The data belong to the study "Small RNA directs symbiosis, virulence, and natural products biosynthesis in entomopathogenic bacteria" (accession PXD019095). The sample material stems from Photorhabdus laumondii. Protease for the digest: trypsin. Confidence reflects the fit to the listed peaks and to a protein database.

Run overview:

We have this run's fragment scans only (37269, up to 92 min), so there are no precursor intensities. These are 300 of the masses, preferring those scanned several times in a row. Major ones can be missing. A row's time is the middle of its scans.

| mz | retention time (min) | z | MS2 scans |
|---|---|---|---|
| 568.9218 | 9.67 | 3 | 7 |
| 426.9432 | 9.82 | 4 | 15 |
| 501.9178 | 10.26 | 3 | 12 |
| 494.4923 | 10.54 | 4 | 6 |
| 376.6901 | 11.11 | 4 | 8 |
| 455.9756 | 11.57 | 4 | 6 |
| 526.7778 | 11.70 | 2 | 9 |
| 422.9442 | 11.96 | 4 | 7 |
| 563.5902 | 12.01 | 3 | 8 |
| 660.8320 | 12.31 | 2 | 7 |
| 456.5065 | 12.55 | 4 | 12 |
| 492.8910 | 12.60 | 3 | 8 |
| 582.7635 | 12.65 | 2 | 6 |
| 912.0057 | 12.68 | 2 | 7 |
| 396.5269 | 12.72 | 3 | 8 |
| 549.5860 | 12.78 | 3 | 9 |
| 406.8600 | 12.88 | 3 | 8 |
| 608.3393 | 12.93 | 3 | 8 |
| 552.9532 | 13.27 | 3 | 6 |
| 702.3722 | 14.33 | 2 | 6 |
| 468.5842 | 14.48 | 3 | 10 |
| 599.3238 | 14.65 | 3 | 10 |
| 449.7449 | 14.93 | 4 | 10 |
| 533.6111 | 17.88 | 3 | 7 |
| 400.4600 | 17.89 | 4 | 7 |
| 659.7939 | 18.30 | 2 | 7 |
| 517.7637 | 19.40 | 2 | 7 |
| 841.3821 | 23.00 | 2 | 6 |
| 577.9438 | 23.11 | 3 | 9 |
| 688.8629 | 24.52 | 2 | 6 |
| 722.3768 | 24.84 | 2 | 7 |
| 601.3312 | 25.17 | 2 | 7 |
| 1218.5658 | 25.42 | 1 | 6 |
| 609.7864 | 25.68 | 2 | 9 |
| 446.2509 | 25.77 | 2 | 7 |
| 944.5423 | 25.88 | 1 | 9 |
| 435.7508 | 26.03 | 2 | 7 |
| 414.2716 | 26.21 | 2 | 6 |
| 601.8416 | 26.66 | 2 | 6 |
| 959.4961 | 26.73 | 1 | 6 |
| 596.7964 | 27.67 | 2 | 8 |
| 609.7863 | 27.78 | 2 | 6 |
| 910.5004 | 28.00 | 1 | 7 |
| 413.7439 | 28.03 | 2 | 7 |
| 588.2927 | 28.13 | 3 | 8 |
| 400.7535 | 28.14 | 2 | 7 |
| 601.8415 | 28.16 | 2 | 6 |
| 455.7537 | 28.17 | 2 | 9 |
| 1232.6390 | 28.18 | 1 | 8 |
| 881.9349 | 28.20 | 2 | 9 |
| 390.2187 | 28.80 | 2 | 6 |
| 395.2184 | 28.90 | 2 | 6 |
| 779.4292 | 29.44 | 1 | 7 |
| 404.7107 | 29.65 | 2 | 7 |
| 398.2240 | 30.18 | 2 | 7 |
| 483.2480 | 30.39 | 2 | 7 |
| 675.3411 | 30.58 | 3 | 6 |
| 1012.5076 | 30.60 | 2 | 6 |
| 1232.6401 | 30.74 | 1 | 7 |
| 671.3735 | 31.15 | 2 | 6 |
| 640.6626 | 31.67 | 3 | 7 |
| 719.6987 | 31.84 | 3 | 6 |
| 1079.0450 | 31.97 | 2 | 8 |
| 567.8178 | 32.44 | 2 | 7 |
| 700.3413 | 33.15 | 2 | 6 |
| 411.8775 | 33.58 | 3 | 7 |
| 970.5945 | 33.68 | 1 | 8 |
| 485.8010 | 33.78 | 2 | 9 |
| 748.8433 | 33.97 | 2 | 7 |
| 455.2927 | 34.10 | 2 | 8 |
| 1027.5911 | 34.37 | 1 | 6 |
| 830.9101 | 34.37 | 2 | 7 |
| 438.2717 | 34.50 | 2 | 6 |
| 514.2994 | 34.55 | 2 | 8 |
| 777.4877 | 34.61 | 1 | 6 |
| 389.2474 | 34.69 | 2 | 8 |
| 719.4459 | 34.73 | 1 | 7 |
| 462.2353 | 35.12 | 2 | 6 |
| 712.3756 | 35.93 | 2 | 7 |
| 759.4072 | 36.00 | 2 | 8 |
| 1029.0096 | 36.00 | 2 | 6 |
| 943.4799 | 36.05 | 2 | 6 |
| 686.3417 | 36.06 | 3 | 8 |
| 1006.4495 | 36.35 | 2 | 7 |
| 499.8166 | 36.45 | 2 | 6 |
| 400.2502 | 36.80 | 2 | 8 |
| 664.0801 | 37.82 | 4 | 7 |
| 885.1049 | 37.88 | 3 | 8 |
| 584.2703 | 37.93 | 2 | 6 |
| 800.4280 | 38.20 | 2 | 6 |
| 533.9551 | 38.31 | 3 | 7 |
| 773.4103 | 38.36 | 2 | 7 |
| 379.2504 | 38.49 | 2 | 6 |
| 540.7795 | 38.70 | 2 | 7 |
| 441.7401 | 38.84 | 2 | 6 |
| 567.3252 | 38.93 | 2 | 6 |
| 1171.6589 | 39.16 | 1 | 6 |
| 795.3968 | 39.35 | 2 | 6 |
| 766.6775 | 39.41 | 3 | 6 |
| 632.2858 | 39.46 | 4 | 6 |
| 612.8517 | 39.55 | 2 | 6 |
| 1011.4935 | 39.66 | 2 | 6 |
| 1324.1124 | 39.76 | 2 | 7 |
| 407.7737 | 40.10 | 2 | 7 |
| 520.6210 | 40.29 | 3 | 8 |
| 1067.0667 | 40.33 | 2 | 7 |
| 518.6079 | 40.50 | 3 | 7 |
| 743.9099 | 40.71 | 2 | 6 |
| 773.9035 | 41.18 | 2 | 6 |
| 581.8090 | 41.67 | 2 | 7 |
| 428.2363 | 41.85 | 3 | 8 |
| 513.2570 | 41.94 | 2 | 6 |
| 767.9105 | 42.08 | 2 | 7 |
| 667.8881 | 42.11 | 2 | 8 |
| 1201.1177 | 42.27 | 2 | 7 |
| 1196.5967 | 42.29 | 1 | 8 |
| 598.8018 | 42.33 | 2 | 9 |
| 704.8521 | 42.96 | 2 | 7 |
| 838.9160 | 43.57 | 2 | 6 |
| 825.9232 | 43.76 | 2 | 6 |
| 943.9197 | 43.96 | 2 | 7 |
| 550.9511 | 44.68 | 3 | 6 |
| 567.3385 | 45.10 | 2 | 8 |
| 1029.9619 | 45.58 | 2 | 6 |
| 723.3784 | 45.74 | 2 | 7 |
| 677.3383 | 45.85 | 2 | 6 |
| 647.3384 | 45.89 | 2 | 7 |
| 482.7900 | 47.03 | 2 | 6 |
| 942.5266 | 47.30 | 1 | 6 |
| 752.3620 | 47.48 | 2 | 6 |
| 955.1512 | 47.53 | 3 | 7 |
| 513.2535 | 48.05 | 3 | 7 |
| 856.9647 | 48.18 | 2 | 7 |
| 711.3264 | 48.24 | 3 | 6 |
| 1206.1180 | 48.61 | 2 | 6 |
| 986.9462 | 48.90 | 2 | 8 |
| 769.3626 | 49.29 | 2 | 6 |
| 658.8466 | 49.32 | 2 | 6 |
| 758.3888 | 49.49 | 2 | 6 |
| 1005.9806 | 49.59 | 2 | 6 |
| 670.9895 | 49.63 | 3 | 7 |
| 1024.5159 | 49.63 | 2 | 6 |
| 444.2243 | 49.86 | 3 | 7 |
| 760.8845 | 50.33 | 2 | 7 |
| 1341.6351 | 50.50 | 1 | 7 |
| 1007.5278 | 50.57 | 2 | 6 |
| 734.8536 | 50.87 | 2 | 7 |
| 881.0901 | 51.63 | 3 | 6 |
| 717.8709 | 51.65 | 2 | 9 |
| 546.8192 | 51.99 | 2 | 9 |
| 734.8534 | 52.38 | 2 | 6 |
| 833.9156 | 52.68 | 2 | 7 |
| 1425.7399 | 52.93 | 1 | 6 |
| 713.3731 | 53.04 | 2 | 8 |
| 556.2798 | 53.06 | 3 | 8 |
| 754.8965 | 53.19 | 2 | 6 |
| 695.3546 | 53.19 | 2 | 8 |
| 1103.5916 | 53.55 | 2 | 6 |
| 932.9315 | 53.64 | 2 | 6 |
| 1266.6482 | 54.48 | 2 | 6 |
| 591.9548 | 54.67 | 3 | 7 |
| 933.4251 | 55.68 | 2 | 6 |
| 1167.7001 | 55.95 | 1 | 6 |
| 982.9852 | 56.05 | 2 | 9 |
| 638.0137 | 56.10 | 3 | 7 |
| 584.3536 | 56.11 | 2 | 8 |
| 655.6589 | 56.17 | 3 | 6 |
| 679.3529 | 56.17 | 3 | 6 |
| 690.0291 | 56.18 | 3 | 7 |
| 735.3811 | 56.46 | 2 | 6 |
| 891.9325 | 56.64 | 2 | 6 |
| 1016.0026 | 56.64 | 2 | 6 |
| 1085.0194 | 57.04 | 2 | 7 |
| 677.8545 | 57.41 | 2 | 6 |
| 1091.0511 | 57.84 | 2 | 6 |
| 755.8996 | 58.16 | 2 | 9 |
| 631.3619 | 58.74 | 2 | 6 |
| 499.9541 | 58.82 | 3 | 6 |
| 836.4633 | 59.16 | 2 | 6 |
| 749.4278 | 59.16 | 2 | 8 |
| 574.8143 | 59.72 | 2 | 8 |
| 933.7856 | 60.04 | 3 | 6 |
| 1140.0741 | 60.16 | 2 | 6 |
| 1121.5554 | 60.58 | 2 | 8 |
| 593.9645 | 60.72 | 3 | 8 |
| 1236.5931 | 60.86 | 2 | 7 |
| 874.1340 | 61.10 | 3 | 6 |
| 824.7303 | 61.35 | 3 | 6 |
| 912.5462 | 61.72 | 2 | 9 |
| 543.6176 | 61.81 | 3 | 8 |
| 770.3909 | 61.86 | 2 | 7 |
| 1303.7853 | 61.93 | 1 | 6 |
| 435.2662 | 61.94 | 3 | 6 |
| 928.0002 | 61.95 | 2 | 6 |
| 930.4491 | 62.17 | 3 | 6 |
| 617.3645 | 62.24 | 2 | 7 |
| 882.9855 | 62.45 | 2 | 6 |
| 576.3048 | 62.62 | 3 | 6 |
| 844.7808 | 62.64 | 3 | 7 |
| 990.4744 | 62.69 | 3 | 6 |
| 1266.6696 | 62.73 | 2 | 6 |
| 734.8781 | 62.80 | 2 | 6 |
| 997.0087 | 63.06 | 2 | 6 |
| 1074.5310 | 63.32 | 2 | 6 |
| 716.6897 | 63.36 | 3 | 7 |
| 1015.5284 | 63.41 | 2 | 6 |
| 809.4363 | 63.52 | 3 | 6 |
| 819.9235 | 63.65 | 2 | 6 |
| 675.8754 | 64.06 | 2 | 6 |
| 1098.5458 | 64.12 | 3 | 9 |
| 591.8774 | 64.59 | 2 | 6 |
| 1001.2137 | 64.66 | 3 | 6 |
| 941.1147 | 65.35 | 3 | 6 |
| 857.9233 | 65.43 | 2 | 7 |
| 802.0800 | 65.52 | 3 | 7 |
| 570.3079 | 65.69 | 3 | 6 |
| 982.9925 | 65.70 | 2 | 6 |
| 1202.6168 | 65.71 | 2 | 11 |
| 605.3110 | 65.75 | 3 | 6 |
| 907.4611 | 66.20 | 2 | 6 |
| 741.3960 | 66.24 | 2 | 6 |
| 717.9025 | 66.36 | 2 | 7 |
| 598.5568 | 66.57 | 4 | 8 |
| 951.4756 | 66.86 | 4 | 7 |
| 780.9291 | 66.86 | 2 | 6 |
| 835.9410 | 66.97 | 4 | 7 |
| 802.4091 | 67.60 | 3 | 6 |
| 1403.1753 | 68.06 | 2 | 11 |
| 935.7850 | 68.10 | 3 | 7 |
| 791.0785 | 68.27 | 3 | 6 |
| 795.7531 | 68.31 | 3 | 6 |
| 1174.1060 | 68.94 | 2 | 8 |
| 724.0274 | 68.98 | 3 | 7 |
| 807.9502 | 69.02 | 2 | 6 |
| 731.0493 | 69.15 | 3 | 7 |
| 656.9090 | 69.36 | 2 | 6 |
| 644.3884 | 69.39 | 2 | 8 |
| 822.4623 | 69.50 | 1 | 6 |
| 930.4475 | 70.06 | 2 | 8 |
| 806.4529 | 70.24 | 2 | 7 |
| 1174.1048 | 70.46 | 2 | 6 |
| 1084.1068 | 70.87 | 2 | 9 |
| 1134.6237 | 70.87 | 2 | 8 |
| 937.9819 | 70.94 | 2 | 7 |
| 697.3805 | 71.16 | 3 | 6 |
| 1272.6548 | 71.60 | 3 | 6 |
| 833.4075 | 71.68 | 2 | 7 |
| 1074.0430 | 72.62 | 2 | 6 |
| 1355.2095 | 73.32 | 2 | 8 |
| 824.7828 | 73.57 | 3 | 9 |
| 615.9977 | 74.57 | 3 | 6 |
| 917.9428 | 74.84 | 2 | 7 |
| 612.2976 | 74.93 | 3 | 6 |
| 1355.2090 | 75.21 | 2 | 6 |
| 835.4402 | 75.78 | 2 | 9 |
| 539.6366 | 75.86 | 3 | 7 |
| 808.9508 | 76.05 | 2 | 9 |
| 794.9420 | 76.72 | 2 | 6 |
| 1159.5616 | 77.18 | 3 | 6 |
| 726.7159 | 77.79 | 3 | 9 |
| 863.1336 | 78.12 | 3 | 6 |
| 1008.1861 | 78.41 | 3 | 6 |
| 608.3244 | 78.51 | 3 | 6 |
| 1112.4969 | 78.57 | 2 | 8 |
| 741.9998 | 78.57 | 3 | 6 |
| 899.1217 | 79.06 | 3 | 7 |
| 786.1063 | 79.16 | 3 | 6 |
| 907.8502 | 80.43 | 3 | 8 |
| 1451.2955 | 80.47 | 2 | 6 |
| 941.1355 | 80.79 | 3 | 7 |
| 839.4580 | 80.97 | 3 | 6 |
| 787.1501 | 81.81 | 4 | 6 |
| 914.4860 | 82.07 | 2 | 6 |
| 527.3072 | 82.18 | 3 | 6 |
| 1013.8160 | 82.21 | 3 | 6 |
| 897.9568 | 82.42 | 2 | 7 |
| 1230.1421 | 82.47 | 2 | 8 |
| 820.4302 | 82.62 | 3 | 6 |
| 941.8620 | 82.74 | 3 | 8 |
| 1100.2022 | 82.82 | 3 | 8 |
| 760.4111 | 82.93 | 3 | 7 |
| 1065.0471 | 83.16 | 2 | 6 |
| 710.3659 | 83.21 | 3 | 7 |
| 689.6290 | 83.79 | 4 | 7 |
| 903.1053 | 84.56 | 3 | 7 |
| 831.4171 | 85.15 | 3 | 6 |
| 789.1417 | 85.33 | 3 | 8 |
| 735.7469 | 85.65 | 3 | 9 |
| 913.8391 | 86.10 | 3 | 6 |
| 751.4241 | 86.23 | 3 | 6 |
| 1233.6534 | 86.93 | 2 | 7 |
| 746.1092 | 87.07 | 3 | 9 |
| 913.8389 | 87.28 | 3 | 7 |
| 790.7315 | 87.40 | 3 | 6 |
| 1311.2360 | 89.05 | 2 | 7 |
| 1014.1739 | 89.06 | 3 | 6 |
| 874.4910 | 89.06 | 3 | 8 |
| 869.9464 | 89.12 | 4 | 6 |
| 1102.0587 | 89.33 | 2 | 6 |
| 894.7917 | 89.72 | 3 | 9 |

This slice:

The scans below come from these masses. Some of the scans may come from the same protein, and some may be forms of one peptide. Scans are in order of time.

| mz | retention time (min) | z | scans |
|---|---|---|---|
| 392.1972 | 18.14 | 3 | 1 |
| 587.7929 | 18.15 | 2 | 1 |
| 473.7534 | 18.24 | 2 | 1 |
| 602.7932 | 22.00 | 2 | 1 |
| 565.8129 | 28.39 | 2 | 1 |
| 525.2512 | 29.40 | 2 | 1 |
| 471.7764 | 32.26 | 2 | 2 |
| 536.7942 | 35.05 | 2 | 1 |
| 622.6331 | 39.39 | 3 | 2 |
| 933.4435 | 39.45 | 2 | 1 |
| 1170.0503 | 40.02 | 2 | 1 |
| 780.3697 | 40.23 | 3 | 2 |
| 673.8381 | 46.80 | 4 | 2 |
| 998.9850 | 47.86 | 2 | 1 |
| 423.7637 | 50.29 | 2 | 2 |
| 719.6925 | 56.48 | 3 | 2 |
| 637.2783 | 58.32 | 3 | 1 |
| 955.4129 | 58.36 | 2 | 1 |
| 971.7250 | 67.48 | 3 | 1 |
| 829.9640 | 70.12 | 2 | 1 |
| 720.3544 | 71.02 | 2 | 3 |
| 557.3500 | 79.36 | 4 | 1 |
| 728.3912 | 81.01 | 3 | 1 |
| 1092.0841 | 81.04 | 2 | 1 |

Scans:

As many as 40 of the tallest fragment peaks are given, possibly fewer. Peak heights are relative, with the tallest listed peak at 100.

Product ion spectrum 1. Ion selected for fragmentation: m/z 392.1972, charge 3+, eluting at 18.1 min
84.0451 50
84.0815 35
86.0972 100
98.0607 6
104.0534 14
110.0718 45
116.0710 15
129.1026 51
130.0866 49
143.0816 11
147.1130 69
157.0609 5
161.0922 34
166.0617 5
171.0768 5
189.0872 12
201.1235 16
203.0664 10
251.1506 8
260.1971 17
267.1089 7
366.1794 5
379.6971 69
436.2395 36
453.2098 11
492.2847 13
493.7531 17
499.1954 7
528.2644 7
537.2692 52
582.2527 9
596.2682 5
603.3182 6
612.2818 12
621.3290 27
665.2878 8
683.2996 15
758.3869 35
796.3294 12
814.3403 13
Proposed peptides:
1) TSDIHETMIK | 0.99
From: Ribonucleoside-diphosphate reductase (nrdA, Q7N2M4)
Annotation: Imm-L/I 86.10, y6++ 379.70, y1+ 147.11, y9++ 537.27, y1-H2O+ 129.10, Imm-E-H2O 84.05, y1-NH3+ 130.09, Imm-H 110.07, y7++ 436.24, Imm-K-NH3 84.08, y6+ 758.39, a2+ 161.09, y5+ 621.33, y2+ 260.20, y8++ 493.75, b6+ 683.30, Imm-M 104.05, y4+ 492.28, b2+ 189.09, internal SDIH 453.21, internal SD 203.07, internal IH 251.15, b6-H2O+ 665.29, y9-H2O++ 528.26, internal HETM 499.20, internal HE 267.11, y5-H2O+ 603.32, b2-H2O+ 171.08, internal DIH 366.18

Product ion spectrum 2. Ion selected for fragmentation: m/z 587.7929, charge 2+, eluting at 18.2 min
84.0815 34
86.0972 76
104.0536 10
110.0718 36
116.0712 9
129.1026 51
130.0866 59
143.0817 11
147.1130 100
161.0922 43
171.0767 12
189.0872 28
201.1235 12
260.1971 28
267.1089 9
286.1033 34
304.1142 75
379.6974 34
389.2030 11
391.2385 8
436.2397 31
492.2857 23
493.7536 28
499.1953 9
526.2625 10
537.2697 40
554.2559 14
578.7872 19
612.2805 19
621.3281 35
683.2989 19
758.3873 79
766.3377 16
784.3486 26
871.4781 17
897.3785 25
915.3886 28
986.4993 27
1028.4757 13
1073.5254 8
The same neutral mass as scan 1, in a different charge state and at about the same time. The peaks in common include that scan's y2+, y4+, y5+, y6+, y6++, y7++, y8++ and y9++.
Proposed peptides:
1) TSDIHETMIK | 0.99
From: Ribonucleoside-diphosphate reductase (nrdA, Q7N2M4)
Annotation: y1+ 147.11, y6+ 758.39, Imm-L/I 86.10, b3+ 304.11, y1-NH3+ 130.09, y1-H2O+ 129.10, a2+ 161.09, y9++ 537.27, Imm-H 110.07, y5+ 621.33, y6++ 379.70, b3-H2O+ 286.10, Imm-K-NH3 84.08, y7++ 436.24, b8+ 915.39, y8++ 493.75, b2+ 189.09, y2+ 260.20, y8+ 986.50, b7+ 784.35, b8-H2O+ 897.38, y4+ 492.29, parent-H2O++ 578.79, b6+ 683.30, y7+ 871.48, b7-H2O+ 766.34, b5+ 554.26, b9+ 1028.48, b2-H2O+ 171.08, a5+ 526.26, Imm-M 104.05, internal HETM 499.20, internal HE 267.11, y9+ 1073.53, y3+ 391.24

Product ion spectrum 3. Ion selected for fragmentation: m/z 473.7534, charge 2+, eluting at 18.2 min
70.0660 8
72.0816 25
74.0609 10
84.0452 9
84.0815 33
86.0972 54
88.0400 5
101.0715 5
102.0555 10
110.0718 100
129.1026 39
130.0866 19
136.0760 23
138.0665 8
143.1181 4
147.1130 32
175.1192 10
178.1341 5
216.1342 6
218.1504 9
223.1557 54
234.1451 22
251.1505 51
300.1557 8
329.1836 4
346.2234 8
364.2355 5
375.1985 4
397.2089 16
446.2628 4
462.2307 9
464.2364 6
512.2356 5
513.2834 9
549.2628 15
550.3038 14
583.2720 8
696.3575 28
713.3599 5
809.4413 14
Proposed peptides:
1) HLLADYSK | 0.99
From: Ribonucleoside-diphosphate reductase (nrdA, Q7N2M4)
Annotation: Imm-H 110.07, a2+ 223.16, Imm-L/I 86.10, b2+ 251.15, y1-H2O+ 129.10, Imm-K-NH3 84.08, y1+ 147.11, y6+ 696.36, Imm-Y 136.08, y2+ 234.15, y1-NH3+ 130.09, y3+ 397.21, y7+ 809.44, b5+ 550.30, b3-H2O+ 346.22, internal LAD 300.16, y5+ 583.27, y2-H2O+ 216.13, y4+ 512.24, b3+ 364.24, Imm-D 88.04, b6+ 713.36

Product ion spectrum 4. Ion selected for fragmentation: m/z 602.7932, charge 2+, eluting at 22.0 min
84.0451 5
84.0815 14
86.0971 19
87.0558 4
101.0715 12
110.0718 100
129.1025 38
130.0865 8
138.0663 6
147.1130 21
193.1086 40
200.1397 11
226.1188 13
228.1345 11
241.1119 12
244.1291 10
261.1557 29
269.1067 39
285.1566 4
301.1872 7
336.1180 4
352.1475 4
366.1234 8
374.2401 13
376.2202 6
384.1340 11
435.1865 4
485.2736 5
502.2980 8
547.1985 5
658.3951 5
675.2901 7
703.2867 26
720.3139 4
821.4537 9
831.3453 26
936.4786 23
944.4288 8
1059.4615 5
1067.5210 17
Proposed peptides:
1) HMDYGVQLNK | 0.99
From: Ribonucleoside-diphosphate reductase (nrdA, Q7N2M4)
Annotation: Imm-H 110.07, b2+ 269.11, y1-H2O+ 129.10, y2+ 261.16, b7+ 831.35, b6+ 703.29, y8+ 936.48, y1+ 147.11, Imm-L/I 86.10, y9+ 1067.52, Imm-K-NH3 84.08, y3+ 374.24, Imm-Q 101.07, a2+ 241.11, internal VQ 228.13, internal VQ-CO 200.14, b3+ 384.13, y2-NH3+ 244.13, y7+ 821.45, b8+ 944.43, y4+ 502.30, y1-NH3+ 130.09, b3-H2O+ 366.12, a6+ 675.29, y5++ 301.19, y4-NH3+ 485.27, y6+ 658.40, Imm-Q-NH3 84.05, b4+ 547.20, b6++ 352.15, internal DYGV 435.19, internal DYG 336.12, Imm-N 87.06, internal GVQ 285.16

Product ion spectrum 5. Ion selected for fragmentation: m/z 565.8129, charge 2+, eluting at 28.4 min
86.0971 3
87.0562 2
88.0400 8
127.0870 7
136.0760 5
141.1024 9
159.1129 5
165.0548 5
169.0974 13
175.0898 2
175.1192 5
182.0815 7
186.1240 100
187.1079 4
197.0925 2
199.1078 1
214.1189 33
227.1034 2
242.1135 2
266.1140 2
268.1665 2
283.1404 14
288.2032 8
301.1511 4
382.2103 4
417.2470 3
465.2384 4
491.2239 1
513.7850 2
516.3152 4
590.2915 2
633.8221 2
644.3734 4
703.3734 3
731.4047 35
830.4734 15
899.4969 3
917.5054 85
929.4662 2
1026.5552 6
Proposed peptides:
1) NVSVSQVELR | 0.99
From: Ribonucleoside-diphosphate reductase (nrdA, Q7N2M4)
Annotation: a2+ 186.12, y8+ 917.51, y6+ 731.40, b2+ 214.12, y7+ 830.47, b3-H2O+ 283.14, internal VS-H2O 169.10, y2+ 288.20, internal VS-CO 159.11, y1+ 175.12, y4+ 516.32, b3+ 301.15, internal VS 187.11, y5+ 644.37, b4-H2O+ 382.21, y3+ 417.25, y8-H2O+ 899.50, Imm-L/I 86.10, b2-NH3+ 197.09, a1+ 87.06

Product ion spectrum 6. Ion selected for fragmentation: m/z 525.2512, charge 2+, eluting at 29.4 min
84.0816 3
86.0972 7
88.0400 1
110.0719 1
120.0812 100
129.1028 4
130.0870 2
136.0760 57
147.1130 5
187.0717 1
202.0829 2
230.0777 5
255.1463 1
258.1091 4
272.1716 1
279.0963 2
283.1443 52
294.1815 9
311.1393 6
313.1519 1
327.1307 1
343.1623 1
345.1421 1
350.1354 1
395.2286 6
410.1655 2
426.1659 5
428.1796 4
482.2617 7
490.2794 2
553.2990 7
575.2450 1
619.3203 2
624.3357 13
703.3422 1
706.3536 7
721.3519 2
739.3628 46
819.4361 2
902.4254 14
Proposed peptides:
1) FYDAASTFK | 0.99
From: Ribonucleoside-diphosphate reductase (nrdA, Q7N2M4)
Annotation: Imm-F 120.08, Imm-Y 136.08, a2+ 283.14, y7+ 739.36, y8+ 902.43, y6+ 624.34, y2+ 294.18, y4+ 482.26, y5+ 553.30, y3+ 395.23, b2+ 311.14, y1+ 147.11, b3+ 426.17, y1-H2O+ 129.10, internal DAA 258.11, Imm-K-NH3 84.08, y7-H2O+ 721.35, internal YD 279.10, y1-NH3+ 130.09, internal DA 187.07, internal DAAS 345.14, internal YDA 350.14, Imm-D 88.04
Likely co-fragmented peptide: NDISEFAPR (2+), giving b2+ 230.08, y2+ 272.17, b3+ 343.16, y4+ 490.28, y5+ 619.32, y6+ 706.35, y7+ 819.44

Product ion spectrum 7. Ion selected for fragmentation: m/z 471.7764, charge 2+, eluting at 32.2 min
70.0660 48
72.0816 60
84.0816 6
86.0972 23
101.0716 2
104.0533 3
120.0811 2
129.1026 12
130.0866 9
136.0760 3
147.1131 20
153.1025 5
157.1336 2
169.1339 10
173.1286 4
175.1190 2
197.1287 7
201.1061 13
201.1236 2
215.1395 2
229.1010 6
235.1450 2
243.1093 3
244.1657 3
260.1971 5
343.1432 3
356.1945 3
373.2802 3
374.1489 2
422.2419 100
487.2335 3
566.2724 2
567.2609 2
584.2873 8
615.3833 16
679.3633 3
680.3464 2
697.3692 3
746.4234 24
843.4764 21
Proposed peptides:
1) VPMNQLLK | 0.99
From: Ribonucleoside-diphosphate reductase (nrdA, Q7N2M4)
Annotation: y7++ 422.24, Imm-V 72.08, Imm-P 70.07, y6+ 746.42, Imm-L/I 86.10, y7+ 843.48, y1+ 147.11, y5+ 615.38, internal PM-CO 201.11, y1-H2O+ 129.10, a2+ 169.13, y1-NH3+ 130.09, internal PMNQL 584.29, b2+ 197.13, Imm-K-NH3 84.08, internal PM 229.10, y2+ 260.20, internal PMN 343.14, internal NQL 356.19, Imm-M 104.05, internal MNQL 487.23, internal PMNQLL 697.37, internal NQ 243.11, y3+ 373.28, internal MNQ 374.15, Imm-Q 101.07

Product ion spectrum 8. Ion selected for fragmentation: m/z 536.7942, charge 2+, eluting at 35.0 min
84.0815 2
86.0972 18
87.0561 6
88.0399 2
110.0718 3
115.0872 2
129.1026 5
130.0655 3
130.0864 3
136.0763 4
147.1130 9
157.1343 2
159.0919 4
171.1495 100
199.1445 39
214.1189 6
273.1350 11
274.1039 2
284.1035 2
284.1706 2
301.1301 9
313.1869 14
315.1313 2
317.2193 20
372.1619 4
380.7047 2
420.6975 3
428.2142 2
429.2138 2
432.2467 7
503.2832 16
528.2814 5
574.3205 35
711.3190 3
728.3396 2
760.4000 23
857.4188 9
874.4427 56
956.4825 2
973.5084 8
Proposed peptides:
1) VVNWAADGLK | 0.99
From: Ribonucleoside-diphosphate reductase (nrdA, Q7N2M4)
Annotation: a2+ 171.15, y8+ 874.44, b2+ 199.14, y6+ 574.32, y7+ 760.40, y3+ 317.22, Imm-L/I 86.10, y5+ 503.28, b3+ 313.19, internal NW-CO 273.14, y1+ 147.11, y8-NH3+ 857.42, internal NW 301.13, y9+ 973.51, y4+ 432.25, Imm-N 87.06, internal VN 214.12, y1-H2O+ 129.10, parent-NH3++ 528.28, internal NWA 372.16, Imm-W 159.09, y1-NH3+ 130.09, Imm-K-NH3 84.08, y8-NH3++ 429.21, y9-NH3+ 956.48, y7++ 380.70, Imm-D 88.04, internal AADG 315.13

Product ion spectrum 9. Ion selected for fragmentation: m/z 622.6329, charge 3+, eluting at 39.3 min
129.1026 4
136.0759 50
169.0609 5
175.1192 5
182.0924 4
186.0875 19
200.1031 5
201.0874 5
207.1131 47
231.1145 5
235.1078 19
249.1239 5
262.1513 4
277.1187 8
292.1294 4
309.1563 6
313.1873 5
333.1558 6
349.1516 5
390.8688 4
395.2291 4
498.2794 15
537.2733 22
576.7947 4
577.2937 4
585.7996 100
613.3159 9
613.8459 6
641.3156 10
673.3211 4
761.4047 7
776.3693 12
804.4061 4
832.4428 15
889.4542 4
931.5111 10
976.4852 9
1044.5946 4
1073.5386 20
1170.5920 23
Proposed peptides:
1) AYGQFEPPSLYDHVSR | 0.99
From: Ribonucleoside-diphosphate reductase (nrdA, Q7N2M4)
Annotation: y10++ 585.80, Imm-Y 136.08, a2+ 207.11, y10+ 1170.59, y9++ 537.27, y9+ 1073.54, b2+ 235.11, internal GQ 186.09, y4+ 498.28, y6+ 776.37, y11-H2O++ 641.32, y8+ 976.49, internal FE 277.12, internal GQF 333.16, internal FE-CO 249.12, y1+ 175.12, internal YGQ 349.15, y2+ 262.15, y7+ 889.45, internal PPSL 395.23, y10-H2O++ M+1 577.29, internal PPSLYD 673.32, b3+ 292.13, y10-H2O++ 576.79

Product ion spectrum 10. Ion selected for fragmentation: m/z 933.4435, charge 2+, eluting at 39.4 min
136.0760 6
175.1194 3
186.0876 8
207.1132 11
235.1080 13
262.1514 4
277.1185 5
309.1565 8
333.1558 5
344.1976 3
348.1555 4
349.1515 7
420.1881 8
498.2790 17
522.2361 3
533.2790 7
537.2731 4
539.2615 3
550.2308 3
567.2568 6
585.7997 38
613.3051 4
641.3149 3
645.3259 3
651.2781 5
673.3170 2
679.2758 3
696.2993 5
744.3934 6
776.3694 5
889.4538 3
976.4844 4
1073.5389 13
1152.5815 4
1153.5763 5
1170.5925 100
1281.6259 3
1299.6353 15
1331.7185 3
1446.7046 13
Same neutral mass as scan 9, in a different charge state and at about the same time. Recurring here: that scan's y4+, y6+, y7+, y8+, y9+, y9++, y10+ and y10++.
Proposed peptides:
1) AYGQFEPPSLYDHVSR | 0.99
From: Ribonucleoside-diphosphate reductase (nrdA, Q7N2M4)
Annotation: y10+ 1170.59, y10++ 585.80, y4+ 498.28, y11+ 1299.64, y9+ 1073.54, b2+ 235.11, y12+ 1446.70, a2+ 207.11, internal GQ 186.09, b4+ 420.19, internal YGQ 349.15, Imm-Y 136.08, b5+ 567.26, b6+ 696.30, y10-H2O+ M+1 1153.58, internal FE 277.12, y6+ 776.37, internal GQF 333.16, y10-H2O+ 1152.58, y5+ 613.31, y9++ 537.27, y8+ 976.48, y2+ 262.15, a5+ 539.26, y11-H2O+ 1281.63, b6-NH3+ 679.28, b5-NH3+ 550.23, y7+ 889.45, y1+ 175.12, y11-H2O++ 641.31, internal PPSLYD 673.32

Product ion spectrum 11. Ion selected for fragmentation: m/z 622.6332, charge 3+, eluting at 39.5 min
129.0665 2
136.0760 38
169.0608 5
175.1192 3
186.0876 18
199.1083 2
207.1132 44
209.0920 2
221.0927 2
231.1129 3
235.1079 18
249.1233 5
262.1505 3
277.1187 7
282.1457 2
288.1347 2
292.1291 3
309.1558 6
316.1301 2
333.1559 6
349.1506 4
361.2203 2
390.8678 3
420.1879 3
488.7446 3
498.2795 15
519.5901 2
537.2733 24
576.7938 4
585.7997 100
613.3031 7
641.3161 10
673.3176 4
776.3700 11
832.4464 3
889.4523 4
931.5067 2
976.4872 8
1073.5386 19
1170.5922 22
The same precursor as scan 9 and at about the same time. The peaks in common include that scan's y4+, y6+, y7+, y8+, y9+, y9++, y10+ and y10++.
Proposed peptides:
1) AYGQFEPPSLYDHVSR | 0.99
From: Ribonucleoside-diphosphate reductase (nrdA, Q7N2M4)
Annotation: y10++ 585.80, a2+ 207.11, Imm-Y 136.08, y9++ 537.27, y10+ 1170.59, y9+ 1073.54, b2+ 235.11, internal GQ 186.09, y4+ 498.28, y6+ 776.37, y11-H2O++ 641.32, y8+ 976.49, y5+ 613.30, internal FE 277.12, internal GQF 333.16, internal FE-CO 249.12, y10-H2O++ 576.79, internal YGQ 349.15, internal PPSLYD 673.32, y7+ 889.45, b3+ 292.13, y8++ 488.74, y2+ 262.15, y1+ 175.12, b4+ 420.19, y3+ 361.22, internal PPS 282.15, internal YG 221.09

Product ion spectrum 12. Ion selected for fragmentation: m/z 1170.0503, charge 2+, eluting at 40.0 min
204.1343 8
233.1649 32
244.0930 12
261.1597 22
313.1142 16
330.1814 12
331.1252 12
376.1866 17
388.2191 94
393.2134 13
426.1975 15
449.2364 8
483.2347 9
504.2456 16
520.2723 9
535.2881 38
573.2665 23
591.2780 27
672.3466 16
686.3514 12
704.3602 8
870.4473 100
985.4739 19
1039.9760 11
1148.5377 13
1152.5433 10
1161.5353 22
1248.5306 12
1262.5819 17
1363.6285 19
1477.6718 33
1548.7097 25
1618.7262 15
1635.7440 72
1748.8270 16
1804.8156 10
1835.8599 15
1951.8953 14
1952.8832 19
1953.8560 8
Proposed peptides:
1) FIDQSISANTNYDPTHFPSGK | 0.99
From: Ribonucleoside-diphosphate reductase (nrdA, Q7N2M4)
Annotation: y8+ 870.45, y4+ 388.22, y15+ 1635.74, y5+ 535.29, y13+ 1477.67, a2+ 233.16, b5+ 591.28, y14+ 1548.71, b5-H2O+ 573.27, b2+ 261.16, parent-NH3++ 1161.54, y9+ 985.47, b17+ M+1 1952.88, y12+ 1363.63, y11+ 1262.58, b3+ 376.19, internal DQS-H2O 313.11, b4+ 504.25, y6+ 672.35, y16+ 1748.83, y15-NH3+ 1618.73, y17+ 1835.86, b17+ 1951.90, y10+ 1148.54, b6-H2O+ 686.35, internal DQS 331.13, internal DQ 244.09, y19++ 1039.98, b16+ 1804.82, internal PTHF 483.23, b6+ 704.36, y2+ 204.13, b17+ M+2 1953.86

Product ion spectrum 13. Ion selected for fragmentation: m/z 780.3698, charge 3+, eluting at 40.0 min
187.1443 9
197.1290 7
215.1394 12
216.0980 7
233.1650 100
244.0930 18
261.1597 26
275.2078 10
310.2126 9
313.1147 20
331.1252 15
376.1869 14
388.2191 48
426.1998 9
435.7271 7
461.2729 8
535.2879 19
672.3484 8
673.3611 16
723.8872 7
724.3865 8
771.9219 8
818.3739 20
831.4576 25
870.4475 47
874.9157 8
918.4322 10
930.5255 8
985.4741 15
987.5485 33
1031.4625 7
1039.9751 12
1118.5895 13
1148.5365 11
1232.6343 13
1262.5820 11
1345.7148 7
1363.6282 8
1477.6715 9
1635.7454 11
The same neutral mass as scan 12, in a different charge state and at about the same time. Recurring here: that scan's y8+, y9+, y10+, y11+, y12+, y13+, y15+ and y19++.
Proposed peptides:
1) FIDQSISANTNYDPTHFPSGK | 0.99
From: Ribonucleoside-diphosphate reductase (nrdA, Q7N2M4)
Annotation: a2+ 233.17, y4+ 388.22, y8+ 870.45, b2+ 261.16, y15++ 818.37, internal DQS-H2O 313.11, y5+ 535.29, internal DQ 244.09, internal DQS 331.13, y9+ 985.47, b3+ 376.19, y19++ 1039.98, y15+ 1635.75, y10+ 1148.54, y11+ 1262.58, y17++ 918.43, y13+ 1477.67, y12+ 1363.63, y16++ 874.92, y6+ 672.35, internal QS 216.10, y19-NH3++ 1031.46, y8++ 435.73
Likely co-fragmented peptide: ITLNMGVGEAIADKK (2+), giving b2+ 215.14, y2+ 275.21, y4+ 461.27, y8+ 831.46, y9+ 930.53, y10+ 987.55, y11+ 1118.59, y12+ 1232.63, y13+ 1345.71

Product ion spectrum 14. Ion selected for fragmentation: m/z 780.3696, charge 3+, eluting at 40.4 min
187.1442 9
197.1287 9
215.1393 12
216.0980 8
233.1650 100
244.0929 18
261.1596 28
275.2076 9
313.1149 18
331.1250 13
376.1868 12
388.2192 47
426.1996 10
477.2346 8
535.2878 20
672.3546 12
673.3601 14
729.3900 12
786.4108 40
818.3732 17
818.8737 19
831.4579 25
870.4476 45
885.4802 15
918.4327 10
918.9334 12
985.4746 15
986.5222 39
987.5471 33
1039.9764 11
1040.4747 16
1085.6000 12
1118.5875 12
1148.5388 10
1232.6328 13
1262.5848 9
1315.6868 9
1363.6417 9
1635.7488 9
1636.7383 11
The same precursor as scan 13 and at about the same time. Shared peaks include scan 13's y8+, y9+, y10+, y11+, y15+, y15++, y17++ and y19++.
Proposed peptides:
1) FIDQSISANTNYDPTHFPSGK | 0.99
From: Ribonucleoside-diphosphate reductase (nrdA, Q7N2M4)
Annotation: a2+ 233.17, y4+ 388.22, y8+ 870.45, b2+ 261.16, y5+ 535.29, y15++ M+1 818.87, internal DQS-H2O 313.11, internal DQ 244.09, y15++ 818.37, y19++ M+1 1040.47, y9+ 985.47, internal DQS 331.13, b3+ 376.19, y17++ M+1 918.93, y19++ 1039.98, y15+ M+1 1636.74, y10+ 1148.54, y17++ 918.43, y11+ 1262.58, y15+ 1635.75, internal QS 216.10
Likely co-fragmented peptide: ITLNMGVGEAIADKK (2+), giving b2+ 215.14, y2+ 275.21, b7+ 729.39, b8+ 786.41, y8+ 831.46, y10+ 987.55, y11+ 1118.59, y12+ 1232.63

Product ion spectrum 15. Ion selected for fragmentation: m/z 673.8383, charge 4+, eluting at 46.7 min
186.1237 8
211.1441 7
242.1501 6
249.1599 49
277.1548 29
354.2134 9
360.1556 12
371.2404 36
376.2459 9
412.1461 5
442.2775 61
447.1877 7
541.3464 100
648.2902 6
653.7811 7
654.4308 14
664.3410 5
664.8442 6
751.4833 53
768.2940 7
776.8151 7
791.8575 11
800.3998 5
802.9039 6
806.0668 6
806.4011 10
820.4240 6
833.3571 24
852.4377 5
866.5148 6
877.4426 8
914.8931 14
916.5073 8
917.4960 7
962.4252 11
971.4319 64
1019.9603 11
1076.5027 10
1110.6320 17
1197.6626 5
Proposed peptides:
1) IYIQNVDHC[Carbamidomethyl]NTHSPFDPLVAPVR | 0.90
From: Ribonucleoside-diphosphate reductase (nrdA, Q7N2M4)
Annotation: y5+ 541.35, b16++ 971.43, y4+ 442.28, y7+ 751.48, a2+ 249.16, y3+ 371.24, b2+ 277.15, y10+ 1110.63, y6+ 654.43, internal PFD 360.16, b13++ 791.86, b16-H2O++ 962.43, b17++ 1019.96, y21+++ M+1 806.40, b18++ 1076.50, y3-NH3+ 354.21, y7++ 376.25, y3++ 186.12, internal SPFD 447.19, internal PL 211.14, y21+++ 806.07, internal IQ 242.15, y8+ 866.51, internal HC[Carbamidomethyl]N 412.15, y11+ 1197.66

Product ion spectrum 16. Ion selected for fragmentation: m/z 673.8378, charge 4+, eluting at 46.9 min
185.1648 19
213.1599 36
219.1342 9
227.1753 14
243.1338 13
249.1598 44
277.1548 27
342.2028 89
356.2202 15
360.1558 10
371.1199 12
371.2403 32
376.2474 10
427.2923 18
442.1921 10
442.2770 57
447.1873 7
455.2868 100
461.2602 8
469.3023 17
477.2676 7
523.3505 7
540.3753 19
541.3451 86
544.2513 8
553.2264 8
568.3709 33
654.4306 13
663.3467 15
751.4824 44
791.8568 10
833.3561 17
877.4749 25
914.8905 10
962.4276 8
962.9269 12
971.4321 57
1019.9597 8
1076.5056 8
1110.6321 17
The same precursor as scan 15 and at about the same time. Recurring here: scan 15's b18++, y3+, y4+, y5+, y6+, y7+, y7++ and y10+.
Proposed peptides:
1) IYIQNVDHC[Carbamidomethyl]NTHSPFDPLVAPVR | 0.90
From: Ribonucleoside-diphosphate reductase (nrdA, Q7N2M4)
Annotation: y5+ 541.35, b16++ 971.43, y4+ 442.28, a2+ 249.16, y7+ 751.48, internal LV 213.16, y3+ 371.24, b2+ 277.15, internal LV-CO 185.16, y10+ 1110.63, y6+ 654.43, b16-NH3++ 962.93, y7++ 376.25, internal PFD 360.16, b13++ 791.86, b16-H2O++ 962.43, b17++ 1019.96, b18++ 1076.51, internal SPFD 447.19

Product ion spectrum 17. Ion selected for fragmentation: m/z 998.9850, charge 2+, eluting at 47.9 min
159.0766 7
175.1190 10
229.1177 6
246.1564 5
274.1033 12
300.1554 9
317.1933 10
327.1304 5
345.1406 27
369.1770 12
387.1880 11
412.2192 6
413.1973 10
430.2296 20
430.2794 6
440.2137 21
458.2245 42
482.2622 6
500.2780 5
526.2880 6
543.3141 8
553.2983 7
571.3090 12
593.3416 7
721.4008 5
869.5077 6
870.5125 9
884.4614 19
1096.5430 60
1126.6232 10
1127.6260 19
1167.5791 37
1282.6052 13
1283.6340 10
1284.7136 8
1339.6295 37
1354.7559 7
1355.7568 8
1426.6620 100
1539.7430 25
Proposed peptides:
1) ASADLISGDAPDYQYLAAR | 0.99
From: Ribonucleoside-diphosphate reductase (nrdA, Q7N2M4)
Annotation: y13+ 1426.66, y9+ 1096.54, b5+ 458.22, y12+ 1339.63, y10+ 1167.58, b4+ 345.14, y14+ 1539.74, b5-H2O+ 440.21, a5+ 430.23, y7+ 884.46, y11+ 1282.61, internal SAD 274.10, b6+ 571.31, internal SADL 387.19, y1+ 175.12, y3+ 317.19, internal ADL 300.16, a6+ 543.31, y5+ 593.34, b2+ 159.08, b6-H2O+ 553.30, internal DL 229.12, y4+ 430.28, y2+ 246.16, b4-H2O+ 327.13, y6+ 721.40

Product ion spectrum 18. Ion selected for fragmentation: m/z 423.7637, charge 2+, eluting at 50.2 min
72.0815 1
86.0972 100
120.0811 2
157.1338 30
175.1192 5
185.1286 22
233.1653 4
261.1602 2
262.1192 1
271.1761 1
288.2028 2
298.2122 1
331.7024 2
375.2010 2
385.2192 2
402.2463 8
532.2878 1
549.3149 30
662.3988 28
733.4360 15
Proposed peptides:
1) LAIFNLR | 0.99
From: Ribonucleoside-diphosphate reductase (nrdA, Q7N2M4)
Annotation: Imm-L/I 86.10, a2+ 157.13, y4+ 549.31, y5+ 662.40, b2+ 185.13, y6+ 733.44, y3+ 402.25, y1+ 175.12, internal IF-CO 233.17, Imm-F 120.08, y3-NH3+ 385.22, y2+ 288.20, y5++ 331.70, internal IFN 375.20, internal IF 261.16, y2-NH3+ 271.18, internal FN 262.12, y4-NH3+ 532.29, b3+ 298.21

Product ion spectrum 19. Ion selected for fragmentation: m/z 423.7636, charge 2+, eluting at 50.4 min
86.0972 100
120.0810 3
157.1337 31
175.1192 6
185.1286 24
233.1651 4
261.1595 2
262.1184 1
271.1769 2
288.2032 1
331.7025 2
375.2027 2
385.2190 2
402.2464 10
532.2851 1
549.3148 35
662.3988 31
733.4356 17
Same precursor as scan 18 and at about the same time. The peaks in common include that scan's b2+, y1+, y2+, y3+, y4+, y5+, y5++ and y6+.
Proposed peptides:
1) LAIFNLR | 0.99
From: Ribonucleoside-diphosphate reductase (nrdA, Q7N2M4)
Annotation: Imm-L/I 86.10, y4+ 549.31, a2+ 157.13, y5+ 662.40, b2+ 185.13, y6+ 733.44, y3+ 402.25, y1+ 175.12, internal IF-CO 233.17, Imm-F 120.08, y5++ 331.70, internal IFN 375.20, internal IF 261.16, y3-NH3+ 385.22, y2-NH3+ 271.18, y4-NH3+ 532.29, internal FN 262.12, y2+ 288.20

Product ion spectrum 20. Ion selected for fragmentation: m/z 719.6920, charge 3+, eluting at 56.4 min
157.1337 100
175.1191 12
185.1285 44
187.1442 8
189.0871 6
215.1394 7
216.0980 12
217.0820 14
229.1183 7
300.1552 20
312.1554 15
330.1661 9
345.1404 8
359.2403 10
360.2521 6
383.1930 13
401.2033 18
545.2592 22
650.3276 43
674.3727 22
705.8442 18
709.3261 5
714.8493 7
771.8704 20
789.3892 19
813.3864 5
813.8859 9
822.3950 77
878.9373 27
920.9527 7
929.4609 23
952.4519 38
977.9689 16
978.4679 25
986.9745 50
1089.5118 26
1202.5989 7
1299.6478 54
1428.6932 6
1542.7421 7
Proposed peptides:
1) ALDTLTNEPLHYDWEALR | 0.99
From: Ribonucleoside-diphosphate reductase (nrdA, Q7N2M4)
Annotation: a2+ 157.13, y13++ 822.40, y10+ 1299.65, y16++ 986.97, b2+ 185.13, y10++ 650.33, y7+ 952.45, y14++ 878.94, y8+ 1089.51, y16-NH3++ 978.47, y15++ 929.46, y8++ 545.26, y12++ 771.87, b3+ 300.16, y6+ 789.39, b4+ 401.20, y11-H2O++ 705.84, y16-H2O++ 977.97, internal LDT-H2O 312.16, internal DT 217.08, b4-H2O+ 383.19, y1+ 175.12, internal TN 216.10, y3+ 359.24, internal LDT 330.17, y13-NH3++ 813.89, internal TNE 345.14, internal TL-CO 187.14, internal TL 215.14, internal LD 229.12, y9+ 1202.60, y15-NH3++ 920.95, y11++ 714.85, y12+ 1542.74, y11+ 1428.69, internal DT-CO 189.09, y13-H2O++ 813.39

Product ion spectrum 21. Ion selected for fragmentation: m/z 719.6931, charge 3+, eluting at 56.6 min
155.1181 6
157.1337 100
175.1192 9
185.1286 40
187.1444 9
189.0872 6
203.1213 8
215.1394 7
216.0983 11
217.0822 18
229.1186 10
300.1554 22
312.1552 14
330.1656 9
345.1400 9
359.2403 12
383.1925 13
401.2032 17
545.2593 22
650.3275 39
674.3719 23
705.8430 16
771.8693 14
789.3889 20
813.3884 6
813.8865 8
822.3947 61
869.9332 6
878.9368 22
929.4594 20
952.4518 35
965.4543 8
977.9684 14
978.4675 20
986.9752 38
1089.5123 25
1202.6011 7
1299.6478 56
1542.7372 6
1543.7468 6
Same precursor as scan 20 and at about the same time. The peaks in common include that scan's y10+, y10++, y12+, y12++, y13++, y14++, y15++ and y16++.
Proposed peptides:
1) ALDTLTNEPLHYDWEALR | 0.99
From: Ribonucleoside-diphosphate reductase (nrdA, Q7N2M4)
Annotation: a2+ 157.13, y13++ 822.39, y10+ 1299.65, b2+ 185.13, y10++ 650.33, y16++ 986.98, y7+ 952.45, y8+ 1089.51, b3+ 300.16, y8++ 545.26, y14++ 878.94, y15++ 929.46, y6+ 789.39, y16-NH3++ 978.47, internal DT 217.08, b4+ 401.20, y11-H2O++ 705.84, y12++ 771.87, internal LDT-H2O 312.16, y16-H2O++ 977.97, b4-H2O+ 383.19, y3+ 359.24, internal TN 216.10, internal LD 229.12, internal TL-CO 187.14, y1+ 175.12, internal TNE 345.14, internal LDT 330.17, y13-NH3++ 813.89, y9+ 1202.60, internal TL 215.14, y12+ M+1 1543.75, internal DT-CO 189.09, y14-H2O++ 869.93, y12+ 1542.74, y13-H2O++ 813.39

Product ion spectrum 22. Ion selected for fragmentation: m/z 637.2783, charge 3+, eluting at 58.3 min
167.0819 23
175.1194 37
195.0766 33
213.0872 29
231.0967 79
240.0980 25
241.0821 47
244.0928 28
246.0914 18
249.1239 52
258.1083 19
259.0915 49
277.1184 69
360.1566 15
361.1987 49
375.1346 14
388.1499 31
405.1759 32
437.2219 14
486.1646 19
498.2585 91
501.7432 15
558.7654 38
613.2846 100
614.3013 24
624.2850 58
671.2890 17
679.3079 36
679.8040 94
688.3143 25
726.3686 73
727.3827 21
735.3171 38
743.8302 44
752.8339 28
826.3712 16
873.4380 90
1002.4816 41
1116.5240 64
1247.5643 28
Proposed peptides:
1) EEFEQMNEFIDHWR | 0.99
From: Ribonucleoside-diphosphate reductase (nrdA, Q7N2M4)
Annotation: y4+ 613.28, y10-NH3++ 679.80, y3+ 498.26, y6+ 873.44, a2+ 231.10, y5+ 726.37, internal EF 277.12, y8+ 1116.52, y9++ 624.29, internal EF-CO 249.12, b2+ 259.09, y2+ 361.20, b2-H2O+ 241.08, y11-H2O++ 743.83, y7+ 1002.48, y8++ 558.77, y1+ 175.12, y10-H2O++ 679.31, internal FEQ 405.18, b3-H2O+ 388.15, y11++ 752.83, y9+ 1247.56, internal NE 244.09, y10++ 688.31, internal EQ-H2O 240.10, y5+ M+1 727.38, internal EQ 258.11, internal MN 246.09, y12++ 826.37, y7++ 501.74, y6++ 437.22, internal MNE 375.13

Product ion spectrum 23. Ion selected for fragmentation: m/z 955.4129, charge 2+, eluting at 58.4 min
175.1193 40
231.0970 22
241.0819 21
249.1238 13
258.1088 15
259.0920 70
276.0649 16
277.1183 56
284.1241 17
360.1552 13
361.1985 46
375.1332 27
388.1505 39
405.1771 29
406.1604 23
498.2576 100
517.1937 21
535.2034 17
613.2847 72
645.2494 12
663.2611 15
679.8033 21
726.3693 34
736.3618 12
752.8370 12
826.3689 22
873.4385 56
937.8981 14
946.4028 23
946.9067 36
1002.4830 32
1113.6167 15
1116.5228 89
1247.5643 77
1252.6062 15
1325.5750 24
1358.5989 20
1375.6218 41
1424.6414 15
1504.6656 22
Same neutral mass as scan 22, at another charge and at about the same time. Shared peaks include that scan's y4+, y5+, y6+, y7+, y8+, y9+, y11++ and y12++.
Proposed peptides:
1) EEFEQMNEFIDHWR | 0.99
From: Ribonucleoside-diphosphate reductase (nrdA, Q7N2M4)
Annotation: y3+ 498.26, y8+ 1116.52, y9+ 1247.56, y4+ 613.28, b2+ 259.09, y6+ 873.44, internal EF 277.12, y2+ 361.20, y10+ 1375.62, y1+ 175.12, b3-H2O+ 388.15, parent-NH3++ 946.91, y5+ 726.37, y7+ 1002.48, internal FEQ 405.18, internal MNE 375.13, b3+ 406.16, parent-H2O++ 946.40, a2+ 231.10, y12++ 826.37, y11+ 1504.67, b2-H2O+ 241.08, y10-NH3++ 679.80, b4-H2O+ 517.19, y10-NH3+ 1358.60, b4+ 535.20, internal EQ 258.11, b5+ 663.26, internal EF-CO 249.12, b5-H2O+ 645.25, y11++ 752.84

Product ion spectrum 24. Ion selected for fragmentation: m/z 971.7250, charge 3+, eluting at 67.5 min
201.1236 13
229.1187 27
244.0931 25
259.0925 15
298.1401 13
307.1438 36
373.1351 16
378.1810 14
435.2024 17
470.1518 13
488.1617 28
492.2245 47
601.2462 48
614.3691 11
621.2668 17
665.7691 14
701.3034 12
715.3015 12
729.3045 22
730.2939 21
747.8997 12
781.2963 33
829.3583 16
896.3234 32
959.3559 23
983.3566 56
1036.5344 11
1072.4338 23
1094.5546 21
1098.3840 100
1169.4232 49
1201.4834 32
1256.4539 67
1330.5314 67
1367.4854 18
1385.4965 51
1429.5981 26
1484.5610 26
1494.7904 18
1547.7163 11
Proposed peptides:
1) DGAEDIQDDLEEVVESADSDC[Carbamidomethyl]EGGAC[Carbamidomethyl]K | 0.99
From: Ribonucleoside-diphosphate reductase (nrdA, Q7N2M4)
Annotation: y10+ 1098.38, b12+ 1330.53, y12+ 1256.45, y9+ 983.36, y13+ 1385.50, y11+ 1169.42, b6+ 601.25, y5+ 492.22, y2+ 307.14, y7+ 781.30, b11+ 1201.48, y8+ 896.32, b5+ 488.16, internal DI 229.12, y14+ 1484.56, b13+ 1429.60, b3+ 244.09, b10+ 1072.43, b9+ 959.36, b7+ 729.30, y13-H2O+ 1367.49, y6+ 621.27, y4+ 435.20, b4+ 373.14, internal EE 259.09, y3+ 378.18, b5-H2O+ 470.15, internal DI-CO 201.12, a7+ 701.30

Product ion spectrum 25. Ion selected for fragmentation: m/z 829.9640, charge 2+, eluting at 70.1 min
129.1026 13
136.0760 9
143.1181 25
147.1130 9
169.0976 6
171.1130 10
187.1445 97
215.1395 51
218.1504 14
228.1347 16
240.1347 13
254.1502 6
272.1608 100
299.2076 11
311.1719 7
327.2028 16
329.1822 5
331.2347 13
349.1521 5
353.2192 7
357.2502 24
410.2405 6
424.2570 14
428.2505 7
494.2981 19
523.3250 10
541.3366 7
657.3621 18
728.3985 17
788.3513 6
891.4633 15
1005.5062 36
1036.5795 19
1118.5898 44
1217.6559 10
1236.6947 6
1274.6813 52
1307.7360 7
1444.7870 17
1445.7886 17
Proposed peptides:
1) TLGIGVINYAYYLAK | 0.99
From: Ribonucleoside-diphosphate reductase (nrdA, Q7N2M4)
Annotation: b3+ 272.16, a2+ 187.14, y11+ 1274.68, b2+ 215.14, y9+ 1118.59, y8+ 1005.51, internal LG-CO 143.12, y4+ 494.30, y5+ 657.36, y13+ M+1 1445.79, y6+ 728.40, y13+ 1444.79, internal IN 228.13, internal VIN 327.20, y7+ 891.46, b5-H2O+ 424.26, y2+ 218.15, y1-H2O+ 129.10, y3+ 331.23, b6-H2O+ 523.33, y10+ 1217.66, internal LG 171.11, Imm-Y 136.08, y1+ 147.11, b6+ 541.34, b3-H2O+ 254.15, internal NYA 349.15

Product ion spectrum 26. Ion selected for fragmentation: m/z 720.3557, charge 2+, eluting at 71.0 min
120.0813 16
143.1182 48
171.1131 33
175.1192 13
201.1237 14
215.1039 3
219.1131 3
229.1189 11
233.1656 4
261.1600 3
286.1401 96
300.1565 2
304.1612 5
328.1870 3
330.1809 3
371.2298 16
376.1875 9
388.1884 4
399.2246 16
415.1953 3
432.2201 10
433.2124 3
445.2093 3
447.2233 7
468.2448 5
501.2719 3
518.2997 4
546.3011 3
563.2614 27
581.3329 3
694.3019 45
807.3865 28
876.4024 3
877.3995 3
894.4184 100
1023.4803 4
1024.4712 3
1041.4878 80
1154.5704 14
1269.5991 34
Proposed peptides:
1) AVDLFSLMMQER | 0.99
From: Ribonucleoside-diphosphate reductase (nrdA, Q7N2M4)
Annotation: y7+ 894.42, b3+ 286.14, y8+ 1041.49, a2+ 143.12, y5+ 694.30, y10+ 1269.60, b2+ 171.11, y6+ 807.39, y4+ 563.26, Imm-F 120.08, a4+ 371.23, b4+ 399.22, y9+ 1154.57, internal SL 201.12, y1+ 175.12, internal DL 229.12, y3+ 432.22, internal DLF 376.19, y2+ 304.16, internal LF-CO 233.17, y8-H2O+ 1023.48, internal VD 215.10, internal LF 261.16, y7-NH3+ 877.40, y8-H2O+ M+1 1024.47, internal VDL 328.19, y7-H2O+ 876.40, y3-NH3+ 415.20

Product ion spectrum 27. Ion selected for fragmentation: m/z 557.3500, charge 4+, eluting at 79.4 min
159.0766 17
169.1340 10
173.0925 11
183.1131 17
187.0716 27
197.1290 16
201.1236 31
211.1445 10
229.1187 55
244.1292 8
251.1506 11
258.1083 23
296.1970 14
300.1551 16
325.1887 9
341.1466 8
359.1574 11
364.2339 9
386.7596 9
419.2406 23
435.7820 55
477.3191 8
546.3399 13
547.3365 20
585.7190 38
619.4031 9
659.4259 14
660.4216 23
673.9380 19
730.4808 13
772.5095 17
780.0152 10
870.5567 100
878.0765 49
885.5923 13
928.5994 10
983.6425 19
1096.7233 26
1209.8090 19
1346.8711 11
Proposed peptides:
1) IDAATPVVLHLLIPLIKPFR | 0.99
From: LysR family transcriptional regulator (GPY51_00770, A0A6L9JM40)
Annotation: y7+ 870.56, b2+ 229.12, y7++ 435.78, y15++ 878.08, y15+++ 585.72, a2+ 201.12, internal DA 187.07, y9+ 1096.72, y5+ 660.42, y3+ 419.24, internal DAA 258.11, y4+ 547.34, y8+ 983.64, y11++ 673.94, y10+ 1209.81, internal DA-CO 159.08, b3+ 300.16, internal PV 197.13, internal PVVLHL 659.43, internal PVV 296.20, internal PVVLH 546.34, y12++ 730.48, internal DAAT 359.16, internal LH 251.15, internal AT 173.09, y11+ 1346.87, y16++ 928.60, internal PV-CO 169.13, y13++ 780.02, internal IP 211.14, internal LHL 364.23, y16+++ 619.40, internal AAT 244.13, internal LHLL 477.32

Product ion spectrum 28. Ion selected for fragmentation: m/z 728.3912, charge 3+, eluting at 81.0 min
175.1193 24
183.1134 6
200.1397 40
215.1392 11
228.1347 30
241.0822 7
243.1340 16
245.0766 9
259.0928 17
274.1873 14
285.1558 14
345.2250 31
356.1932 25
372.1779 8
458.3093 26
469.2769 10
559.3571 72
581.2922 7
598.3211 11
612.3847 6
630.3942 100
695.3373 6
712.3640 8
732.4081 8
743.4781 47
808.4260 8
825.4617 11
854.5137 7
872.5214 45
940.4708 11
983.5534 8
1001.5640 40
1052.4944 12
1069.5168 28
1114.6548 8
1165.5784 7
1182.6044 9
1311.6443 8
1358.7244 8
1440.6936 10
Proposed peptides:
1) NLGAIENLDELEELATLAVR | 0.99
From: Ribonucleoside-diphosphate reductase (nrdA, Q7N2M4)
Annotation: y6+ 630.39, y5+ 559.36, y7+ 743.48, y8+ 872.52, a2+ 200.14, y9+ 1001.56, y3+ 345.23, b2+ 228.13, b10+ 1069.52, y4+ 458.31, b4+ 356.19, y1+ 175.12, internal EE 259.09, internal IE 243.13, y2+ 274.19, b3+ 285.16, b10-NH3+ 1052.49, b9+ 940.47, b6+ 598.32, internal TL 215.14, b5+ 469.28, b13+ 1440.69, b11+ 1182.60, internal DE 245.08, y9-H2O+ 983.55, y12+ 1358.72, b7+ 712.36, y10+ 1114.65, b12+ 1311.64, b8-NH3+ 808.43, internal ELE 372.18, internal EE-H2O 241.08, y8-H2O+ 854.51, b6-NH3+ 581.29, b11-NH3+ 1165.58, y6-H2O+ 612.38, b7-NH3+ 695.34

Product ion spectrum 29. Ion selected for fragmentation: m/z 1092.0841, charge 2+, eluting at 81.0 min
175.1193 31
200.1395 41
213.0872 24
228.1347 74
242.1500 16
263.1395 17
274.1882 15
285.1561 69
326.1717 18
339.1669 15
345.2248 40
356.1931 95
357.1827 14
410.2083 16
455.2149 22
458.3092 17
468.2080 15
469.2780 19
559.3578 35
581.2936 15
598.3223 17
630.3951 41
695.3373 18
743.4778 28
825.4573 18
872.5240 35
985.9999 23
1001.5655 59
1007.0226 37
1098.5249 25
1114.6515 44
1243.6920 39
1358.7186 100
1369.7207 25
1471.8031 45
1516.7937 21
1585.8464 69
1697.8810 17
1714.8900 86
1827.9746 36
Same neutral mass as scan 28, in a different charge state and at about the same time. The peaks in common include that scan's y4+, y5+, y6+, y7+, y8+, y9+, y10+ and y12+.
Proposed peptides:
1) NLGAIENLDELEELATLAVR | 0.99
From: Ribonucleoside-diphosphate reductase (nrdA, Q7N2M4)
Annotation: y12+ 1358.72, b4+ 356.19, y15+ 1714.89, b2+ 228.13, b3+ 285.16, y14+ 1585.85, y9+ 1001.57, y13+ 1471.80, y10+ 1114.65, a2+ 200.14, y6+ 630.40, y3+ 345.22, y11+ 1243.69, y16+ 1827.97, y5+ 559.36, y8+ 872.52, y1+ 175.12, y7+ 743.48, b5+ 469.28, b7-NH3+ 695.34, y4+ 458.31, b6+ 598.32, internal LGA 242.15, b4-NH3+ 339.17, b6-NH3+ 581.29, y2+ 274.19, internal IEN 357.18

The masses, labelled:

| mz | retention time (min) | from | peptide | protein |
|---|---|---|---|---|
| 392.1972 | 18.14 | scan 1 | TSDIHETMIK | nrdA |
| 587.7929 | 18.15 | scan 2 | TSDIHETMIK | nrdA |
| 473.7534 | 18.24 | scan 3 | HLLADYSK | nrdA |
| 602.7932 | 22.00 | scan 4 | HMDYGVQLNK | nrdA |
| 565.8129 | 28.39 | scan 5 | NVSVSQVELR | nrdA |
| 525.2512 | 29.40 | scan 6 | FYDAASTFK | nrdA |
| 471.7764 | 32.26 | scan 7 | VPMNQLLK | nrdA |
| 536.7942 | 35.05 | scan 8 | VVNWAADGLK | nrdA |
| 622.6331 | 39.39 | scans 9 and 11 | AYGQFEPPSLYDHVSR | nrdA |
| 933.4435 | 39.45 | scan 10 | AYGQFEPPSLYDHVSR | nrdA |
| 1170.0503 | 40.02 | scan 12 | FIDQSISANTNYDPTHFPSGK | nrdA |
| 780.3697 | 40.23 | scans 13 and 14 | FIDQSISANTNYDPTHFPSGK | nrdA |
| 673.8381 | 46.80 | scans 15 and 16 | IYIQNVDHC[Carbamidomethyl]NTHSPFDPLVAPVR | nrdA |
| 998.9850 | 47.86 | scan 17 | ASADLISGDAPDYQYLAAR | nrdA |
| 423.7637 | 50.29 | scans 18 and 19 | LAIFNLR | nrdA |
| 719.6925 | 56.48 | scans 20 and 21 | ALDTLTNEPLHYDWEALR | nrdA |
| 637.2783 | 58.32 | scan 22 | EEFEQMNEFIDHWR | nrdA |
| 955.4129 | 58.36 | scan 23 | EEFEQMNEFIDHWR | nrdA |
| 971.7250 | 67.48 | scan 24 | DGAEDIQDDLEEVVESADSDC[Carbamidomethyl]EGGAC[Carbamidomethyl]K | nrdA |
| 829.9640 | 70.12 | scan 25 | TLGIGVINYAYYLAK | nrdA |
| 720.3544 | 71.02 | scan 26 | AVDLFSLMMQER | nrdA |
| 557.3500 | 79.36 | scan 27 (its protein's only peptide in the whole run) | IDAATPVVLHLLIPLIKPFR | LysR family transcriptional regulator (A0A6L9JM40) (rests on one peptide) |
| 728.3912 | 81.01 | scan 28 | NLGAIENLDELEELATLAVR | nrdA |
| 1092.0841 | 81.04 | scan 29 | NLGAIENLDELEELATLAVR | nrdA |

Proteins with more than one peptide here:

- Scans 1, 2, 3, 4, 5, 6, 7, 8, 9, 10, 11, 12, 13, 14, 15, 16, 17, 18, 19, 20, 21, 22, 23, 24, 25, 26, 28 and 29: 18 peptides of Ribonucleoside-diphosphate reductase (nrdA, Q7N2M4). These scans cover residues 25-44, 55-90, 93-108, 118-139, 196-204, 332-341, 395-406, 412-434, 468-487, 512-526, 586-603, 688-716 and 736-762 of its 763 residues.